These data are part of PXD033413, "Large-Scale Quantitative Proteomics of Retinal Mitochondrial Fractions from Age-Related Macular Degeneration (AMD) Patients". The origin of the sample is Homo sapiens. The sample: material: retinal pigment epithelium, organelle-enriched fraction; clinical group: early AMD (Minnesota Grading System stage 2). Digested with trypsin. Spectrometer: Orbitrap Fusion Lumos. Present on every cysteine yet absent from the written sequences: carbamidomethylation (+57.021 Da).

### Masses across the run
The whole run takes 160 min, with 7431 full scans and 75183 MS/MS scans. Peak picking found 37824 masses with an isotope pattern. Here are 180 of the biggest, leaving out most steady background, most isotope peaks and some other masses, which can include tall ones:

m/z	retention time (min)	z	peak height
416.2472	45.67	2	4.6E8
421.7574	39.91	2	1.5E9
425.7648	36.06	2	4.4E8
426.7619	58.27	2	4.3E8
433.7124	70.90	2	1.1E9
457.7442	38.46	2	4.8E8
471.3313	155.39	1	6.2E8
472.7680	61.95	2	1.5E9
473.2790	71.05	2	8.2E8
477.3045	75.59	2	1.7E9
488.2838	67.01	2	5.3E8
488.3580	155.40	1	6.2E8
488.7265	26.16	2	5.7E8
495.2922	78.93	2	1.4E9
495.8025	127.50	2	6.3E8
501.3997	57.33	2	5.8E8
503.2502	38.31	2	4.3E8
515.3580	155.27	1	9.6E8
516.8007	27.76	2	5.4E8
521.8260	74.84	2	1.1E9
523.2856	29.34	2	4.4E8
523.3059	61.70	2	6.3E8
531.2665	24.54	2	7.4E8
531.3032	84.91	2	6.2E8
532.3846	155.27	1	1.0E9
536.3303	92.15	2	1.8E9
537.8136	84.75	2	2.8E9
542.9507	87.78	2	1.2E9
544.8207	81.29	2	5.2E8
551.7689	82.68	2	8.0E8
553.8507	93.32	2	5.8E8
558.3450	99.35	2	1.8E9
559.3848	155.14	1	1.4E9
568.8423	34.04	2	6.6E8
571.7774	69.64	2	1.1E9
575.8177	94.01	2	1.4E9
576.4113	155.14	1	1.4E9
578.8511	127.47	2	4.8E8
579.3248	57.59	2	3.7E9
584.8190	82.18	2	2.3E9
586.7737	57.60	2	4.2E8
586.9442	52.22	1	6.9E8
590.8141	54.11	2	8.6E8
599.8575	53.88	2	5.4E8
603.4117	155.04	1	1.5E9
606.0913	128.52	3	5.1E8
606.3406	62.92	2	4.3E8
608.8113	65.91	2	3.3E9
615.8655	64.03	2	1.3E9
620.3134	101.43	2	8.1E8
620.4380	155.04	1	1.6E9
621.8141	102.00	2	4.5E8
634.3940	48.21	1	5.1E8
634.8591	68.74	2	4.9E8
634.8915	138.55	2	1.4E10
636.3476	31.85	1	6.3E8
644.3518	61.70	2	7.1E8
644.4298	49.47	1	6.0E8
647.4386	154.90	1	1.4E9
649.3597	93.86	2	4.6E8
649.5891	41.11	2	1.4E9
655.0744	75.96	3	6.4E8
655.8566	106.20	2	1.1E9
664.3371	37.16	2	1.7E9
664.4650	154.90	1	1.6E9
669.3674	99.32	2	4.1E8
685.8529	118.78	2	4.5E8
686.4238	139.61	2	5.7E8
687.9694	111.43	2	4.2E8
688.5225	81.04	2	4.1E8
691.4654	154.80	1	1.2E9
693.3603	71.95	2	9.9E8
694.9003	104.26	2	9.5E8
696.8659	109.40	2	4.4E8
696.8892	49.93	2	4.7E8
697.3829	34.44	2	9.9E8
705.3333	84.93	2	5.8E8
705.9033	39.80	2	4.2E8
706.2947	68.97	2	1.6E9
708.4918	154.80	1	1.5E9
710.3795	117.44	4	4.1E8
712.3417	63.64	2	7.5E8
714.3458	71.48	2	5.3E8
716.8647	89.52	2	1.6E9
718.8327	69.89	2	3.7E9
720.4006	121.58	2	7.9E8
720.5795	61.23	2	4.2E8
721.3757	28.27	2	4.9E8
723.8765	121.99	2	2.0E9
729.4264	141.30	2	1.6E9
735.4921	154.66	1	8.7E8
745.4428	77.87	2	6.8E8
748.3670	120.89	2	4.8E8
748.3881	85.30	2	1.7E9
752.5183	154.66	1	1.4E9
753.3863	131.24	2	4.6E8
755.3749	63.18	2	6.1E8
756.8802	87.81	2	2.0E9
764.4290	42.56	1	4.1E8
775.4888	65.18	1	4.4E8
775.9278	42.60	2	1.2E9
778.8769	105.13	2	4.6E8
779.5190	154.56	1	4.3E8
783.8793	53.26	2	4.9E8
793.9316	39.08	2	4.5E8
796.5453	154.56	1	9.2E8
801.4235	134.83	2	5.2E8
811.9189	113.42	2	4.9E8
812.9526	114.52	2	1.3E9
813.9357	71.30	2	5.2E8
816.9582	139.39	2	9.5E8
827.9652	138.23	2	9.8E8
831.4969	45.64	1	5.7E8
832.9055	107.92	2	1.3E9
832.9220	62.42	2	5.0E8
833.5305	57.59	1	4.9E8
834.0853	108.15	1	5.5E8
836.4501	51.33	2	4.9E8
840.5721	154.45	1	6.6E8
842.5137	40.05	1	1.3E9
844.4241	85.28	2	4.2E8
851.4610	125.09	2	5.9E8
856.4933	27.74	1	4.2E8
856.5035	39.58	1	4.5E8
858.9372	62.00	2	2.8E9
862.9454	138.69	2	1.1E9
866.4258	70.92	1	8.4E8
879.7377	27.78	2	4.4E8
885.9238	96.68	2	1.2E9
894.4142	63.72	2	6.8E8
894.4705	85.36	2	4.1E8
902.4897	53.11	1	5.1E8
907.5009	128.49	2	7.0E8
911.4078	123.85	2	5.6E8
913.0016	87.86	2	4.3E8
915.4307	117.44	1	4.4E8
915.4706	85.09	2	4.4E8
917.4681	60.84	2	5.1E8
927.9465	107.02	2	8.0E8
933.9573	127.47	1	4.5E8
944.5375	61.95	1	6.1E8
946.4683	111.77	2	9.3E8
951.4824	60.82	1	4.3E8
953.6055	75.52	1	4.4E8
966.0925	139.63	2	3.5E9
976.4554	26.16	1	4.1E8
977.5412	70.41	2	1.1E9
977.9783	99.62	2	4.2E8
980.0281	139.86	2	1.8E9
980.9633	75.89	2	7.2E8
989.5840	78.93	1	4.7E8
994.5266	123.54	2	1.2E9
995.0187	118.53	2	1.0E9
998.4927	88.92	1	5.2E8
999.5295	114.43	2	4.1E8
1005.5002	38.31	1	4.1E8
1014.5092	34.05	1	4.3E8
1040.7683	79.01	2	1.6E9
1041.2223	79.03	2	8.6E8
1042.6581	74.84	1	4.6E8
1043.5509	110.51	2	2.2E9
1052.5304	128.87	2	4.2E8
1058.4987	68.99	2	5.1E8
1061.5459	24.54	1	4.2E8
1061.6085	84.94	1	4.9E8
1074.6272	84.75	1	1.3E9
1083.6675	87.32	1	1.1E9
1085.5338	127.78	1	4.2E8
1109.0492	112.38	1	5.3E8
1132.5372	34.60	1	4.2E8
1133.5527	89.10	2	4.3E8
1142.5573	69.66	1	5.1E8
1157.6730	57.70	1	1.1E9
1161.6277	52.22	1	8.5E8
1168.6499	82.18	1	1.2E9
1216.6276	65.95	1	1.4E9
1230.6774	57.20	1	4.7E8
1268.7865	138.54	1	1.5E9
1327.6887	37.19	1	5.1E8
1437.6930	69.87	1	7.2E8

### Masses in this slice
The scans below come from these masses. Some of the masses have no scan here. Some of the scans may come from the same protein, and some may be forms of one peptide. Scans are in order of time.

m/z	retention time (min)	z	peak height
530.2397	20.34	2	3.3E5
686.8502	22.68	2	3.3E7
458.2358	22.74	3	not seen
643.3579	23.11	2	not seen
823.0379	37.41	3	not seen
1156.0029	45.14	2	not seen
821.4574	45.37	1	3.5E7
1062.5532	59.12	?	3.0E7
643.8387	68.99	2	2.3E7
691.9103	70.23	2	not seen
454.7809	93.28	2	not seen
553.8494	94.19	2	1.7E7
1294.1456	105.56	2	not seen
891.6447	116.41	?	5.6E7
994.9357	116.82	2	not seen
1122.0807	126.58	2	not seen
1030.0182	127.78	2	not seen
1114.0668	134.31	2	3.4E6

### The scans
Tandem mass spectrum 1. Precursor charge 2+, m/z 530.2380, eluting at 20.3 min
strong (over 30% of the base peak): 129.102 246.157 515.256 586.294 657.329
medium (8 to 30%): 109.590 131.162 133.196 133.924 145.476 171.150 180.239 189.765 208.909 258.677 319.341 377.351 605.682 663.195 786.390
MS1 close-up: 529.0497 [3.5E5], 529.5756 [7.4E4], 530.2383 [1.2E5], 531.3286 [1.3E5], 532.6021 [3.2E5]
Best candidate: GSEEAAPGDAR
Est. probability: 0.99
Source protein: Chloride intracellular channel protein 6 (CLIC6, Q96NY7)
Assigned peaks: 246.157 [y2], 515.256 [y5], 586.294 [y6], 657.329 [y7]

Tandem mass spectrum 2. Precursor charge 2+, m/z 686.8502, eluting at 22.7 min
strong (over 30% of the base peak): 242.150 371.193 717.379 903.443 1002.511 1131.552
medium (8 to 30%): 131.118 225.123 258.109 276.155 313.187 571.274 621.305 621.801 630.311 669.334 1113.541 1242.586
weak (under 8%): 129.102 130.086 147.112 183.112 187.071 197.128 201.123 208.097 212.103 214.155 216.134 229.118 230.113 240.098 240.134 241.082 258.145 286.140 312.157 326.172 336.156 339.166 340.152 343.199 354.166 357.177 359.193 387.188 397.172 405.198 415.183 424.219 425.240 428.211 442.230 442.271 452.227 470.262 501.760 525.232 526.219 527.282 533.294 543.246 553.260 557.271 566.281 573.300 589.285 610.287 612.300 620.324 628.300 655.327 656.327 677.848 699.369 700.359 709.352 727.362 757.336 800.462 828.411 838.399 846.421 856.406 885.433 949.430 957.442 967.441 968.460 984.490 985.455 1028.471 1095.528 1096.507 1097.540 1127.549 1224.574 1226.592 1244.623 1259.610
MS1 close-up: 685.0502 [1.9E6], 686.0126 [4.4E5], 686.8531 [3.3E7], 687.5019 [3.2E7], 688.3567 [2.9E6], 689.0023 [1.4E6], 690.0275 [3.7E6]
Best candidate: IQEVGEPSKEEK
Est. probability: 0.99
Source protein: Translocation protein SEC62 (SEC62, Q99442)
Assigned peaks: 147.112 [y1], 276.155 [y2], 405.198 [y3], 533.294 [y4], 620.324 [y5], 717.379 [y6], 359.193 [y6^2+], 846.421 [y7], 903.443 [y8], 452.227 [y8^2+], 1002.511 [y9], 501.760 [y9^2+], 1131.552 [y10], 566.281 [y10^2+], 1259.610 [y11], 630.311 [y11^2+], 242.150 [b2], 371.193 [b3], 470.262 [b4], 527.282 [b5], 656.327 [b6], 1097.540 [b10], 1226.592 [b11], 129.102 [y1-H2O], 130.086 [y1-NH3], 258.145 [y2-H2O], 387.188 [y3-H2O], 699.369 [y6-H2O], 828.411 [y7-H2O], 885.433 [y8-H2O], 1113.541 [y10-H2O], 557.271 [y10-H2O^2+], 1242.586 [y11-NH3], 621.305 [y11-H2O^2+], 621.801 [y11-NH3^2+], 225.123 [b2-NH3], 354.166 [b3-NH3], 214.155 [a2], 343.199 [a3], 677.848 [prec-H2O^2+], 187.071 [int. GE], 201.123 [int. EV-CO], 216.134 [int. SK], 229.118 [int. EV], 230.113 [int. QE-CO], 240.098 [int. QE-H2O], 258.109 [int. QE], 286.140 [int. EVG], 313.187 [int. PSK], 339.166 [int. QEV-H2O], 357.177 [int. QEV], 415.183 [int. EVGE], 442.230 [int. EPSK], 571.274 [int. PSKEE]

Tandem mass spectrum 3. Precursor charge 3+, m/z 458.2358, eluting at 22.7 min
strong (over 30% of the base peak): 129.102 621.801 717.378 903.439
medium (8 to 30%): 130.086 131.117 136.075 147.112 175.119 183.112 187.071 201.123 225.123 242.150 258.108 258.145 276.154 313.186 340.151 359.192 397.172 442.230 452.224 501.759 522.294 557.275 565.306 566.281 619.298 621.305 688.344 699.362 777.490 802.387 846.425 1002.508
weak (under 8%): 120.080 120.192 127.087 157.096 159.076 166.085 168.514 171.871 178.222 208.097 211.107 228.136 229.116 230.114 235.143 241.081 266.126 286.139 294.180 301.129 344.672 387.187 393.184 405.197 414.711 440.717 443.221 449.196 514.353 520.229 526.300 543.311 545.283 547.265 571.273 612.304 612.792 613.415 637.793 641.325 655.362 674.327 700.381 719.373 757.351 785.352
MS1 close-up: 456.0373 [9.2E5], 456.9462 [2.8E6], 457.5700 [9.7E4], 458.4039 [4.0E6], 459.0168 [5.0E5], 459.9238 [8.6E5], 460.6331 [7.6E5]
Same neutral mass as scan 2, in a different charge state and at about the same time. Shared peaks include that scan's y6, y6^2+, y7, y8, y8^2+, y9, y9^2+ and y10^2+.
Best candidate: IQEVGEPSKEEK
Est. probability: 0.99
Source protein: Translocation protein SEC62 (SEC62, Q99442)
Assigned peaks: 147.112 [y1], 276.154 [y2], 405.197 [y3], 717.378 [y6], 359.192 [y6^2+], 846.425 [y7], 903.439 [y8], 452.224 [y8^2+], 1002.508 [y9], 501.759 [y9^2+], 566.281 [y10^2+], 242.150 [b2], 129.102 [y1-H2O], 130.086 [y1-NH3], 258.145 [y2-H2O], 387.187 [y3-H2O], 699.362 [y6-H2O], 414.711 [y7-H2O^2+], 443.221 [y8-H2O^2+], 557.275 [y10-H2O^2+], 621.305 [y11-H2O^2+], 621.801 [y11-NH3^2+], 225.123 [b2-NH3], 157.096 [int. VG], 159.076 [int. GE-CO], 187.071 [int. GE], 201.123 [int. EV-CO], 211.107 [int. EV-H2O], 229.116 [int. EV], 230.114 [int. QE-CO], 258.108 [int. QE], 286.139 [int. EVG], 313.186 [int. PSK], 442.230 [int. EPSK], 571.273 [int. PSKEE]

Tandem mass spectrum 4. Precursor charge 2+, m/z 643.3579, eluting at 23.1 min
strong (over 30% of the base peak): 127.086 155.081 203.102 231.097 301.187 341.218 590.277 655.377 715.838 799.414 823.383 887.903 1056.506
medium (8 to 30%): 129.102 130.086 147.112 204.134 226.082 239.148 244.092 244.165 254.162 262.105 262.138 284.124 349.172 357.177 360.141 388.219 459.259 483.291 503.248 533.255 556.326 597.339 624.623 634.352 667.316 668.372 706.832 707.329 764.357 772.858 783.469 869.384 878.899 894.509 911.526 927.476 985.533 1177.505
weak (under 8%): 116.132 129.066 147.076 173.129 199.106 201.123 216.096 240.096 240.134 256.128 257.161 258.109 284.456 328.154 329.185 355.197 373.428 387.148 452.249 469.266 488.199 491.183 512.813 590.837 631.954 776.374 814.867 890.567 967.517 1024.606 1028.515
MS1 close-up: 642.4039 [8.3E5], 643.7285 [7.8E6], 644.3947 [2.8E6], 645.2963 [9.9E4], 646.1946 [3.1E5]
Best candidate: SSSLQKPVASPGK
Est. probability: 0.99
Source protein: Complex I intermediate-associated protein 30, mitochondrial (NDUFAF1, Q9Y375)
Assigned peaks: 147.112 [y1], 204.134 [y2], 301.187 [y3], 388.219 [y4], 459.259 [y5], 655.377 [y7], 783.469 [y8], 911.526 [y9], 1024.606 [y10], 512.813 [y10^2+], 556.326 [y11^2+], 262.105 [b3], 503.248 [b5], 985.533 [b10], 129.102 [y1-H2O], 130.086 [y1-NH3], 894.509 [y9-NH3], 590.837 [y12-H2O^2+], 244.092 [b3-H2O], 357.177 [b4-H2O], 967.517 [b10-H2O], 147.076 [a2], 634.352 [prec-H2O^2+], 256.128 [int. ASP], 355.197 [int. PVAS], 452.249 [int. PVASP]

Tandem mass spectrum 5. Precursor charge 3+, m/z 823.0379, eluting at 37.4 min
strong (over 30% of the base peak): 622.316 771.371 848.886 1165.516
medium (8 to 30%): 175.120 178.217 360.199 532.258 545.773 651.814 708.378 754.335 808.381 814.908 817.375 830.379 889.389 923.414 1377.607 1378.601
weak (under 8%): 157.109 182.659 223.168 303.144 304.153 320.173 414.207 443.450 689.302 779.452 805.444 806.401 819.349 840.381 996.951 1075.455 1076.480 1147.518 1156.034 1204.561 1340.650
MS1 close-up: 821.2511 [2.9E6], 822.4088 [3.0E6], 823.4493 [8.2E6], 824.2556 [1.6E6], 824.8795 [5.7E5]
Best candidate: RQEEIDYRPDGGAGDADFHYR
Est. probability: 0.90
Source protein: Chloride channel CLIC-like protein 1 (CLCC1, Q96S66)
Assigned peaks: 175.120 [y1], 622.316 [y4], 808.381 [y6], 923.414 [y7], 1165.516 [y11], 1377.607 [y13], 689.302 [y13^2+], 848.886 [y15^2+], 771.371 [b6], 545.773 [b8^2+], 651.814 [b10^2+], 830.379 [b15^2+], 996.951 [b18^2+], 157.109 [y1-H2O], 320.173 [y2-H2O], 303.144 [y4-NH3^2+], 817.375 [prec-NH3^3+], 532.258 [int. DYRP], 1378.601 [y13 13C]

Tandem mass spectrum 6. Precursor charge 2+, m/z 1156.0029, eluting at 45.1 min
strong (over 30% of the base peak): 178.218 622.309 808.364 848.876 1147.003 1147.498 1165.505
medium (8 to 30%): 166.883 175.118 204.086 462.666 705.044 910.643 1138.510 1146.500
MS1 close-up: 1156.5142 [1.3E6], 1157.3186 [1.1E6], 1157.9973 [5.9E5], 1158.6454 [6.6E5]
Against scan 5, the neutral mass is about 156.10 Da lighter. The peaks in common include that scan's y1, y4, y6, y11 and y15^2+.
Best candidate: QEEIDYRPDGGAGDADFHYR
Est. probability: 0.90
Source protein: Chloride channel CLIC-like protein 1 (CLCC1, Q96S66)
Assigned peaks: 175.118 [y1], 622.309 [y4], 808.364 [y6], 1165.505 [y11], 848.876 [y15^2+], 1146.500 [b9], 1147.003 [prec-H2O^2+], 1147.498 [prec-NH3^2+]

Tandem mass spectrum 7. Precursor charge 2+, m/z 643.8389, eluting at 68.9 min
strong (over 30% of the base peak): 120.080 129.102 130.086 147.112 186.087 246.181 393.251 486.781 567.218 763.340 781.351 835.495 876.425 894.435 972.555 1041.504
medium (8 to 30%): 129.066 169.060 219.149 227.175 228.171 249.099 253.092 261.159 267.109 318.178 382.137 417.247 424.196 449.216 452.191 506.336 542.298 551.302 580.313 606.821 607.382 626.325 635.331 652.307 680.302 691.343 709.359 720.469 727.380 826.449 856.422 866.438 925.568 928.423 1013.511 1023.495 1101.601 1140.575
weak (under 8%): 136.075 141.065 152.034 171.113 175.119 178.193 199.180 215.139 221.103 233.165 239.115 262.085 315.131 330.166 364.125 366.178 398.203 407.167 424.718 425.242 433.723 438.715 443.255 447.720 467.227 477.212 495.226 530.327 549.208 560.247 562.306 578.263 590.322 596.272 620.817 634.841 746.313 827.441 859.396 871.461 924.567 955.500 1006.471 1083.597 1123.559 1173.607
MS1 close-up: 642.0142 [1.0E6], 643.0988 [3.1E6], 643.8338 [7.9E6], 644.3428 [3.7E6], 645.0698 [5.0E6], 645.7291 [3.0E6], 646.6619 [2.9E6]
Best candidate: GQEHDITLFVK
Est. probability: 0.99
Source protein: Chloride intracellular channel protein 6 (CLIC6, Q96NY7)
Assigned peaks: 147.112 [y1], 246.181 [y2], 393.251 [y3], 506.336 [y4], 607.382 [y5], 720.469 [y6], 835.495 [y7], 972.555 [y8], 486.781 [y8^2+], 1101.601 [y9], 551.302 [y9^2+], 186.087 [b2], 315.131 [b3], 452.191 [b4], 567.218 [b5], 680.302 [b6], 781.351 [b7], 894.435 [b8], 447.720 [b8^2+], 1041.504 [b9], 1140.575 [b10], 129.102 [y1-H2O], 130.086 [y1-NH3], 228.171 [y2-H2O], 1083.597 [y9-H2O], 542.298 [y9-H2O^2+], 606.821 [y10-NH3^2+], 169.060 [b2-NH3], 549.208 [b5-H2O], 763.340 [b7-H2O], 876.425 [b8-H2O], 438.715 [b8-H2O^2+], 1023.495 [b9-H2O], 424.196 [a4], 652.307 [a6], 866.438 [a8], 1013.511 [a9], 634.841 [prec-H2O^2+], 635.331 [prec-NH3^2+], 215.139 [int. IT], 233.165 [int. LF-CO], 239.115 [int. EH-CO], 249.099 [int. EH-H2O], 253.092 [int. HD], 261.159 [int. LF], 267.109 [int. EH], 330.166 [int. DIT], 364.125 [int. EHD-H2O], 366.178 [int. HDI], 382.137 [int. EHD], 443.255 [int. DITL], 467.227 [int. HDIT], 120.080 [imm F]

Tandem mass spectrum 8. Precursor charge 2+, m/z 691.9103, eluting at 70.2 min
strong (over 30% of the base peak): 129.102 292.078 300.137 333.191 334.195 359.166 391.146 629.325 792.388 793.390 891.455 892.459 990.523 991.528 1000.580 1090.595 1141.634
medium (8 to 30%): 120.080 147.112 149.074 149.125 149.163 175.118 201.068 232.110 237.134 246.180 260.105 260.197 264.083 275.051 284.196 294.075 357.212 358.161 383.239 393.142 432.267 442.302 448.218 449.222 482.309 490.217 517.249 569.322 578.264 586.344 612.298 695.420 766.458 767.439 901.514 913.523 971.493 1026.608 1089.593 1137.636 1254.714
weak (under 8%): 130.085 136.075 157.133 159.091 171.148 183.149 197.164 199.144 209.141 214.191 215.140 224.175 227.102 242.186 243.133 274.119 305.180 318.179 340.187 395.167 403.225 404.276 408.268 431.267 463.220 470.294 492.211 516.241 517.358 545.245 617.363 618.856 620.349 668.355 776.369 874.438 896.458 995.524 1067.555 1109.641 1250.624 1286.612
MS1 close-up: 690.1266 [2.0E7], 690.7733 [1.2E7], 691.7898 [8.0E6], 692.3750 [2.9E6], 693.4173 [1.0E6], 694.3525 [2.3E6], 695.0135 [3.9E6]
Best candidate: KLDLFANVVHVK
Est. probability: 0.99
Source protein: Isocitrate dehydrogenase [NAD] subunit beta, mitochondrial (IDH3B, O43837)
Assigned peaks: 147.112 [y1], 246.180 [y2], 383.239 [y3], 482.309 [y4], 695.420 [y6], 766.458 [y7], 913.523 [y8], 1026.608 [y9], 1141.634 [y10], 1254.714 [y11], 242.186 [b2], 357.212 [b3], 470.294 [b4], 617.363 [b5], 901.514 [b8], 1000.580 [b9], 1137.636 [b10], 569.322 [b10^2+], 618.856 [b11^2+], 129.102 [y1-H2O], 130.085 [y1-NH3], 224.175 [b2-H2O], 340.187 [b3-NH3], 214.191 [a2], 442.302 [a4], 1109.641 [a10], 120.080 [imm F]
Probable second peptide in the scan: MCVVVYPEVER [z=2] - 175.118 [y1], 292.078 [b2], 391.146 [b3], 490.217 [b4], 629.325 [y5], 792.388 [y6], 891.455 [y7], 990.523 [y8], 1089.593 [y9]

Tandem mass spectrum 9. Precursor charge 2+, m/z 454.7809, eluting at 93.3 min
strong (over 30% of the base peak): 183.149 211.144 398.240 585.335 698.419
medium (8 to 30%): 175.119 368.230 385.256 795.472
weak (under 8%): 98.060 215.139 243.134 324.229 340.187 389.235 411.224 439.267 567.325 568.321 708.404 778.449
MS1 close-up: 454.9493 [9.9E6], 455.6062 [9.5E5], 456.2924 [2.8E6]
Best candidate: LPIEAPIR
Est. probability: 0.99
Source protein: Cytochrome c oxidase subunit 2 (MT-CO2, P00403)
Assigned peaks: 175.119 [y1], 385.256 [y3], 585.335 [y5], 698.419 [y6], 795.472 [y7], 398.240 [y7^2+], 211.144 [b2], 324.229 [b3], 368.230 [y3-NH3], 439.267 [y4-NH3], 567.325 [y5-H2O], 778.449 [y7-NH3], 389.235 [y7-H2O^2+], 183.149 [a2], 215.139 [int. IE-CO], 243.134 [int. IE], 340.187 [int. PIE], 411.224 [int. PIEA]

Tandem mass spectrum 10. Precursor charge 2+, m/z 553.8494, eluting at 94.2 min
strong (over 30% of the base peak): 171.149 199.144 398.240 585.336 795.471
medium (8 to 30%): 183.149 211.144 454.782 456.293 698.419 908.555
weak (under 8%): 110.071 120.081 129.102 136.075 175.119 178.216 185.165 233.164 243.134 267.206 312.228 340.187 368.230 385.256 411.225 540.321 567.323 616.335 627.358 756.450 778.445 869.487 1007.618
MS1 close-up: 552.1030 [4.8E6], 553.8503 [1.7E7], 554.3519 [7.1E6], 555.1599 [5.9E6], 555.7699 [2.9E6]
Relative to scan 9, the neutral mass is about 198.14 Da heavier. The peaks in common include that scan's y1, y3, y5, y6, y7 and y7^2+.
Best candidate: VVLPIEAPIR
Est. probability: 0.99
Source protein: Cytochrome c oxidase subunit 2 (MT-CO2, P00403)
Assigned peaks: 175.119 [y1], 385.256 [y3], 456.293 [y4], 585.336 [y5], 698.419 [y6], 795.471 [y7], 398.240 [y7^2+], 908.555 [y8], 454.782 [y8^2+], 1007.618 [y9], 199.144 [b2], 312.228 [b3], 368.230 [y3-NH3], 567.323 [y5-H2O], 778.445 [y7-NH3], 171.149 [a2], 183.149 [int. LP-CO], 211.144 [int. LP], 243.134 [int. IE], 340.187 [int. PIE], 411.225 [int. PIEA]

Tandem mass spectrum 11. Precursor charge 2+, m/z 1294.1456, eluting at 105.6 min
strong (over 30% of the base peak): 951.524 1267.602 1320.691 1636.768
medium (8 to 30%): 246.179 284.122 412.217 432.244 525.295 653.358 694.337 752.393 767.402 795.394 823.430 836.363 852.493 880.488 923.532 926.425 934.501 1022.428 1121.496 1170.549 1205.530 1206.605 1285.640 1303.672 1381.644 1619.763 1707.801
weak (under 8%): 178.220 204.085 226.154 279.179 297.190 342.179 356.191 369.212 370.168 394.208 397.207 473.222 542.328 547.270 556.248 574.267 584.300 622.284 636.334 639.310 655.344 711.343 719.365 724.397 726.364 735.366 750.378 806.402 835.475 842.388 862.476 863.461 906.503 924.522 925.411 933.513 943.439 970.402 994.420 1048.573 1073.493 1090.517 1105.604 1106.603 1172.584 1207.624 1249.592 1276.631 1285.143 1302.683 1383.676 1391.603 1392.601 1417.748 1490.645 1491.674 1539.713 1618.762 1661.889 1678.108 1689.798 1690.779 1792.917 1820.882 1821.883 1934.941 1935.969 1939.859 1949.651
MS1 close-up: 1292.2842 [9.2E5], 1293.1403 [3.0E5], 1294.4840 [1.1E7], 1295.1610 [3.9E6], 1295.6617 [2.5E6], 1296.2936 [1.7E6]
Best candidate: KPADLQNLAPGTNPPFMTFDGEVK
Est. probability: 0.99
Source protein: Chloride intracellular channel protein 6 (CLIC6, Q96NY7)
Assigned peaks: 246.179 [y2], 432.244 [y4], 547.270 [y5], 694.337 [y6], 795.394 [y7], 926.425 [y8], 1073.493 [y9], 1170.549 [y10], 1267.602 [y11], 1381.644 [y12], 1539.713 [y14], 1636.768 [y15], 1707.801 [y16], 1820.882 [y17], 1934.941 [y18], 226.154 [b2], 297.190 [b3], 412.217 [b4], 525.295 [b5], 653.358 [b6], 767.402 [b7], 880.488 [b8], 951.524 [b9], 1048.573 [b10], 1105.604 [b11], 1320.691 [b13], 1417.748 [b14], 1792.917 [b17], 1249.592 [y11-H2O], 1618.762 [y15-H2O], 1689.798 [y16-H2O], 1690.779 [y16-NH3], 279.179 [b3-H2O], 394.208 [b4-H2O], 636.334 [b6-NH3], 750.378 [b7-NH3], 862.476 [b8-H2O], 863.461 [b8-NH3], 933.513 [b9-H2O], 934.501 [b9-NH3], 1302.683 [b13-H2O], 1303.672 [b13-NH3], 852.493 [a8], 923.532 [a9], 1285.143 [prec-H2O^2+], 1285.640 [prec-NH3^2+], 284.122 [int. PAD], 342.179 [int. PPF], 356.191 [int. LQN], 397.207 [int. PADL], 473.222 [int. PPFM], 574.267 [int. PPFMT], 639.310 [int. PADLQN], 1106.603 [b11 13C], 1619.763 [y15-H2O 13C], 1821.883 [y17 13C]

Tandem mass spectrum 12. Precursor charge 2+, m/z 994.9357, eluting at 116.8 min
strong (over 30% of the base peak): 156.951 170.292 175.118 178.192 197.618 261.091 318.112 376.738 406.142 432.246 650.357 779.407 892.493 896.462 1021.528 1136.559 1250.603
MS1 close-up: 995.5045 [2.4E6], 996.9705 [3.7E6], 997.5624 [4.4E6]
Best candidate: [-17.0265]-QYMEGFNDELEAFKER
Est. probability: 0.99
Source protein: Hsp90 co-chaperone Cdc37 (CDC37, Q16543)
Assigned peaks: 175.118 [y1], 650.357 [y5], 779.407 [y6], 892.493 [y7], 1021.528 [y8], 1136.559 [y9], 1250.603 [y10], 406.142 [b3], 261.091 [int. ME], 318.112 [int. MEG]

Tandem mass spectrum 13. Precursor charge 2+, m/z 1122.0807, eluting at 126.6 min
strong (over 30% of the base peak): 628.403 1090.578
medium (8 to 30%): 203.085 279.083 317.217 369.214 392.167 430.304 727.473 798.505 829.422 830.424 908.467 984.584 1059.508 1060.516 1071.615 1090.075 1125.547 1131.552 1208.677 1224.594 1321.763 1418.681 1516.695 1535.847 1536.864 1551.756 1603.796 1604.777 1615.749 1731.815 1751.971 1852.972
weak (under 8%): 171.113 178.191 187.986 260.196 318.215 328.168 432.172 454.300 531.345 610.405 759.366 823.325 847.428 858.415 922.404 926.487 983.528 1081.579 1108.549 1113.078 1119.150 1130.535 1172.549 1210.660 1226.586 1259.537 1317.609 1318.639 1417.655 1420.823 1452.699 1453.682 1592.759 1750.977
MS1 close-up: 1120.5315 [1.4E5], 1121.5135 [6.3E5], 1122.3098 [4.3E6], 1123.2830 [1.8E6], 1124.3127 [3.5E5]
Best candidate: MM[+15.9949]ITSQDVLHSWAVPTLGLK
Est. probability: 0.55
Other contenders: M[+15.9949]MITSQDVLHSWAVPTLGLK [0.45]
The doubt is over which residue is modified.
Source protein: Cytochrome c oxidase subunit 2 (MT-CO2, P00403)
Assigned peaks, assuming the first: 260.196 [y2], 317.217 [y3], 430.304 [y4], 531.345 [y5], 628.403 [y6], 727.473 [y7], 798.505 [y8], 984.584 [y9], 1071.615 [y10], 1208.677 [y11], 1321.763 [y12], 1420.823 [y13], 1535.847 [y14], 1750.977 [y16], 926.487 [y17^2+], 279.083 [b2], 392.167 [b3], 823.325 [b7], 922.404 [b8], 1172.549 [b10], 1516.695 [b13], 1615.749 [b14], 328.168 [b3-CH4SO], 1108.549 [b10-CH4SO], 1452.699 [b13-CH4SO], 1551.756 [b14-CH4SO], 1090.075 [prec-CH4SO^2+], 1113.078 [prec-H2O^2+], 171.113 [int. AV], 369.214 [int. AVPT], 432.172 [int. TSQD], 1536.864 [y14 13C], 1751.971 [y16 13C]

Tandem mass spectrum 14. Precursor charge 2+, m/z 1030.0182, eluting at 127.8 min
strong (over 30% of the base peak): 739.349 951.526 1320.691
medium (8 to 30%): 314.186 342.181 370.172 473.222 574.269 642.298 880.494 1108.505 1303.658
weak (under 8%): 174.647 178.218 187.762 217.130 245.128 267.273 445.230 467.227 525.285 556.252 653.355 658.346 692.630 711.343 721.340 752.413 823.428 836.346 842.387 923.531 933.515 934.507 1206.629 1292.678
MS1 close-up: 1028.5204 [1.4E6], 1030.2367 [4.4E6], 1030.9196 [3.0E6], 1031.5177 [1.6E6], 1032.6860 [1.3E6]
Compared with scan 11, the neutral mass is about 528.25 Da lighter. Shared peaks include that scan's b6, b8, b9 and b13. Shifted by that mass: that scan's y10 to 642.298 (y5 here), y11 to 739.349 (y6 here), y15 to 1108.505 (y10 here).
Best candidate: KPADLQNLAPGTNPPFMTF
Est. probability: 0.90
Source protein: Chloride intracellular channel protein 6 (CLIC6, Q96NY7)
Assigned peaks: 642.298 [y5], 739.349 [y6], 1108.505 [y10], 653.355 [b6], 880.494 [b8], 951.526 [b9], 1206.629 [b12], 1320.691 [b13], 721.340 [y6-H2O], 933.515 [b9-H2O], 934.507 [b9-NH3], 1303.658 [b13-NH3], 923.531 [a9], 245.128 [int. PF], 342.181 [int. PPF], 370.172 [int. PGTN], 467.227 [int. PGTNP], 473.222 [int. PPFM], 574.269 [int. PPFMT]

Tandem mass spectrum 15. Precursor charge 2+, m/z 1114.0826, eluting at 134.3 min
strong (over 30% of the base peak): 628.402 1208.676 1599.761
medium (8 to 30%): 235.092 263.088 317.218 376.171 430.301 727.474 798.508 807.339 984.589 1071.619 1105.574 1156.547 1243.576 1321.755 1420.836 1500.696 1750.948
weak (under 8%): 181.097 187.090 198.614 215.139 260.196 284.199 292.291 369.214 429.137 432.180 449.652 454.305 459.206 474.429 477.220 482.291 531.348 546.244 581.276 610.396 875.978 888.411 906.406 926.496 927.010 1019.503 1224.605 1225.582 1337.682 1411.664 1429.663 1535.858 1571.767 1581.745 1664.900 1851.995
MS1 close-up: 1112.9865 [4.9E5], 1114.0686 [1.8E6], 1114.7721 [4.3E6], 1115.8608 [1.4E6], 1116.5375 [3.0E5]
Best candidate: MMITSQDVLHSWAVPTLGLK
Est. probability: 0.99
Source protein: Cytochrome c oxidase subunit 2 (MT-CO2, P00403)
Assigned peaks: 260.196 [y2], 317.218 [y3], 430.301 [y4], 531.348 [y5], 628.402 [y6], 727.474 [y7], 798.508 [y8], 984.589 [y9], 1071.619 [y10], 1208.676 [y11], 1321.755 [y12], 1420.836 [y13], 1535.858 [y14], 1750.948 [y16], 875.978 [y16^2+], 1851.995 [y17], 926.496 [y17^2+], 263.088 [b2], 376.171 [b3], 477.220 [b4], 807.339 [b7], 906.406 [b8], 1156.547 [b10], 1243.576 [b11], 1429.663 [b12], 1500.696 [b13], 1599.761 [b14], 610.396 [y6-H2O], 459.206 [b4-H2O], 546.244 [b5-H2O], 1581.745 [b14-H2O], 235.092 [a2], 1571.767 [a14], 1105.574 [prec-NH3^2+], 215.139 [int. IT], 369.214 [int. AVPT]

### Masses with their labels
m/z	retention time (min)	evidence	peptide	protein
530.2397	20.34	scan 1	GSEEAAPGDAR	CLIC6
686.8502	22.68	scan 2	IQEVGEPSKEEK	SEC62
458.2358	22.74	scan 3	IQEVGEPSKEEK	SEC62
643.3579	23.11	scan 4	SSSLQKPVASPGK	NDUFAF1
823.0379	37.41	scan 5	RQEEIDYRPDGGAGDADFHYR	CLCC1
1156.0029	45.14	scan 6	QEEIDYRPDGGAGDADFHYR	CLCC1
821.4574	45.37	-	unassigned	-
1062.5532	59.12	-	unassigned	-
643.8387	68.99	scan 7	GQEHDITLFVK	CLIC6
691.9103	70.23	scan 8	KLDLFANVVHVK	IDH3B
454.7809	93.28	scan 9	LPIEAPIR	MT-CO2
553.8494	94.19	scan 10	VVLPIEAPIR	MT-CO2
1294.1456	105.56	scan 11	KPADLQNLAPGTNPPFMTFDGEVK	CLIC6
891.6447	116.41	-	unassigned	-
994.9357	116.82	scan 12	[-17.0265]-QYMEGFNDELEAFKER	CDC37
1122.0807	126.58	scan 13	MM[+15.9949]ITSQDVLHSWAVPTLGLK (site uncertain)	MT-CO2
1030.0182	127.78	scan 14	KPADLQNLAPGTNPPFMTF	CLIC6
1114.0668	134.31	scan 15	MMITSQDVLHSWAVPTLGLK	MT-CO2

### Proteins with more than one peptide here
- Scans 1, 7, 11 and 14: 4 peptides of Chloride intracellular channel protein 6 (CLIC6, Q96NY7). These scans cover residues 341-351, 448-458 and 514-537 of its 704 residues.
- Scans 5 and 6: 2 peptides of Chloride channel CLIC-like protein 1 (CLCC1, Q96S66). These scans cover residues 381-401 of its 551 residues.
- Scans 9, 10, 13 and 15: 3 peptides of Cytochrome c oxidase subunit 2 (MT-CO2, P00403). These scans cover residues 142-171 of its 227 residues.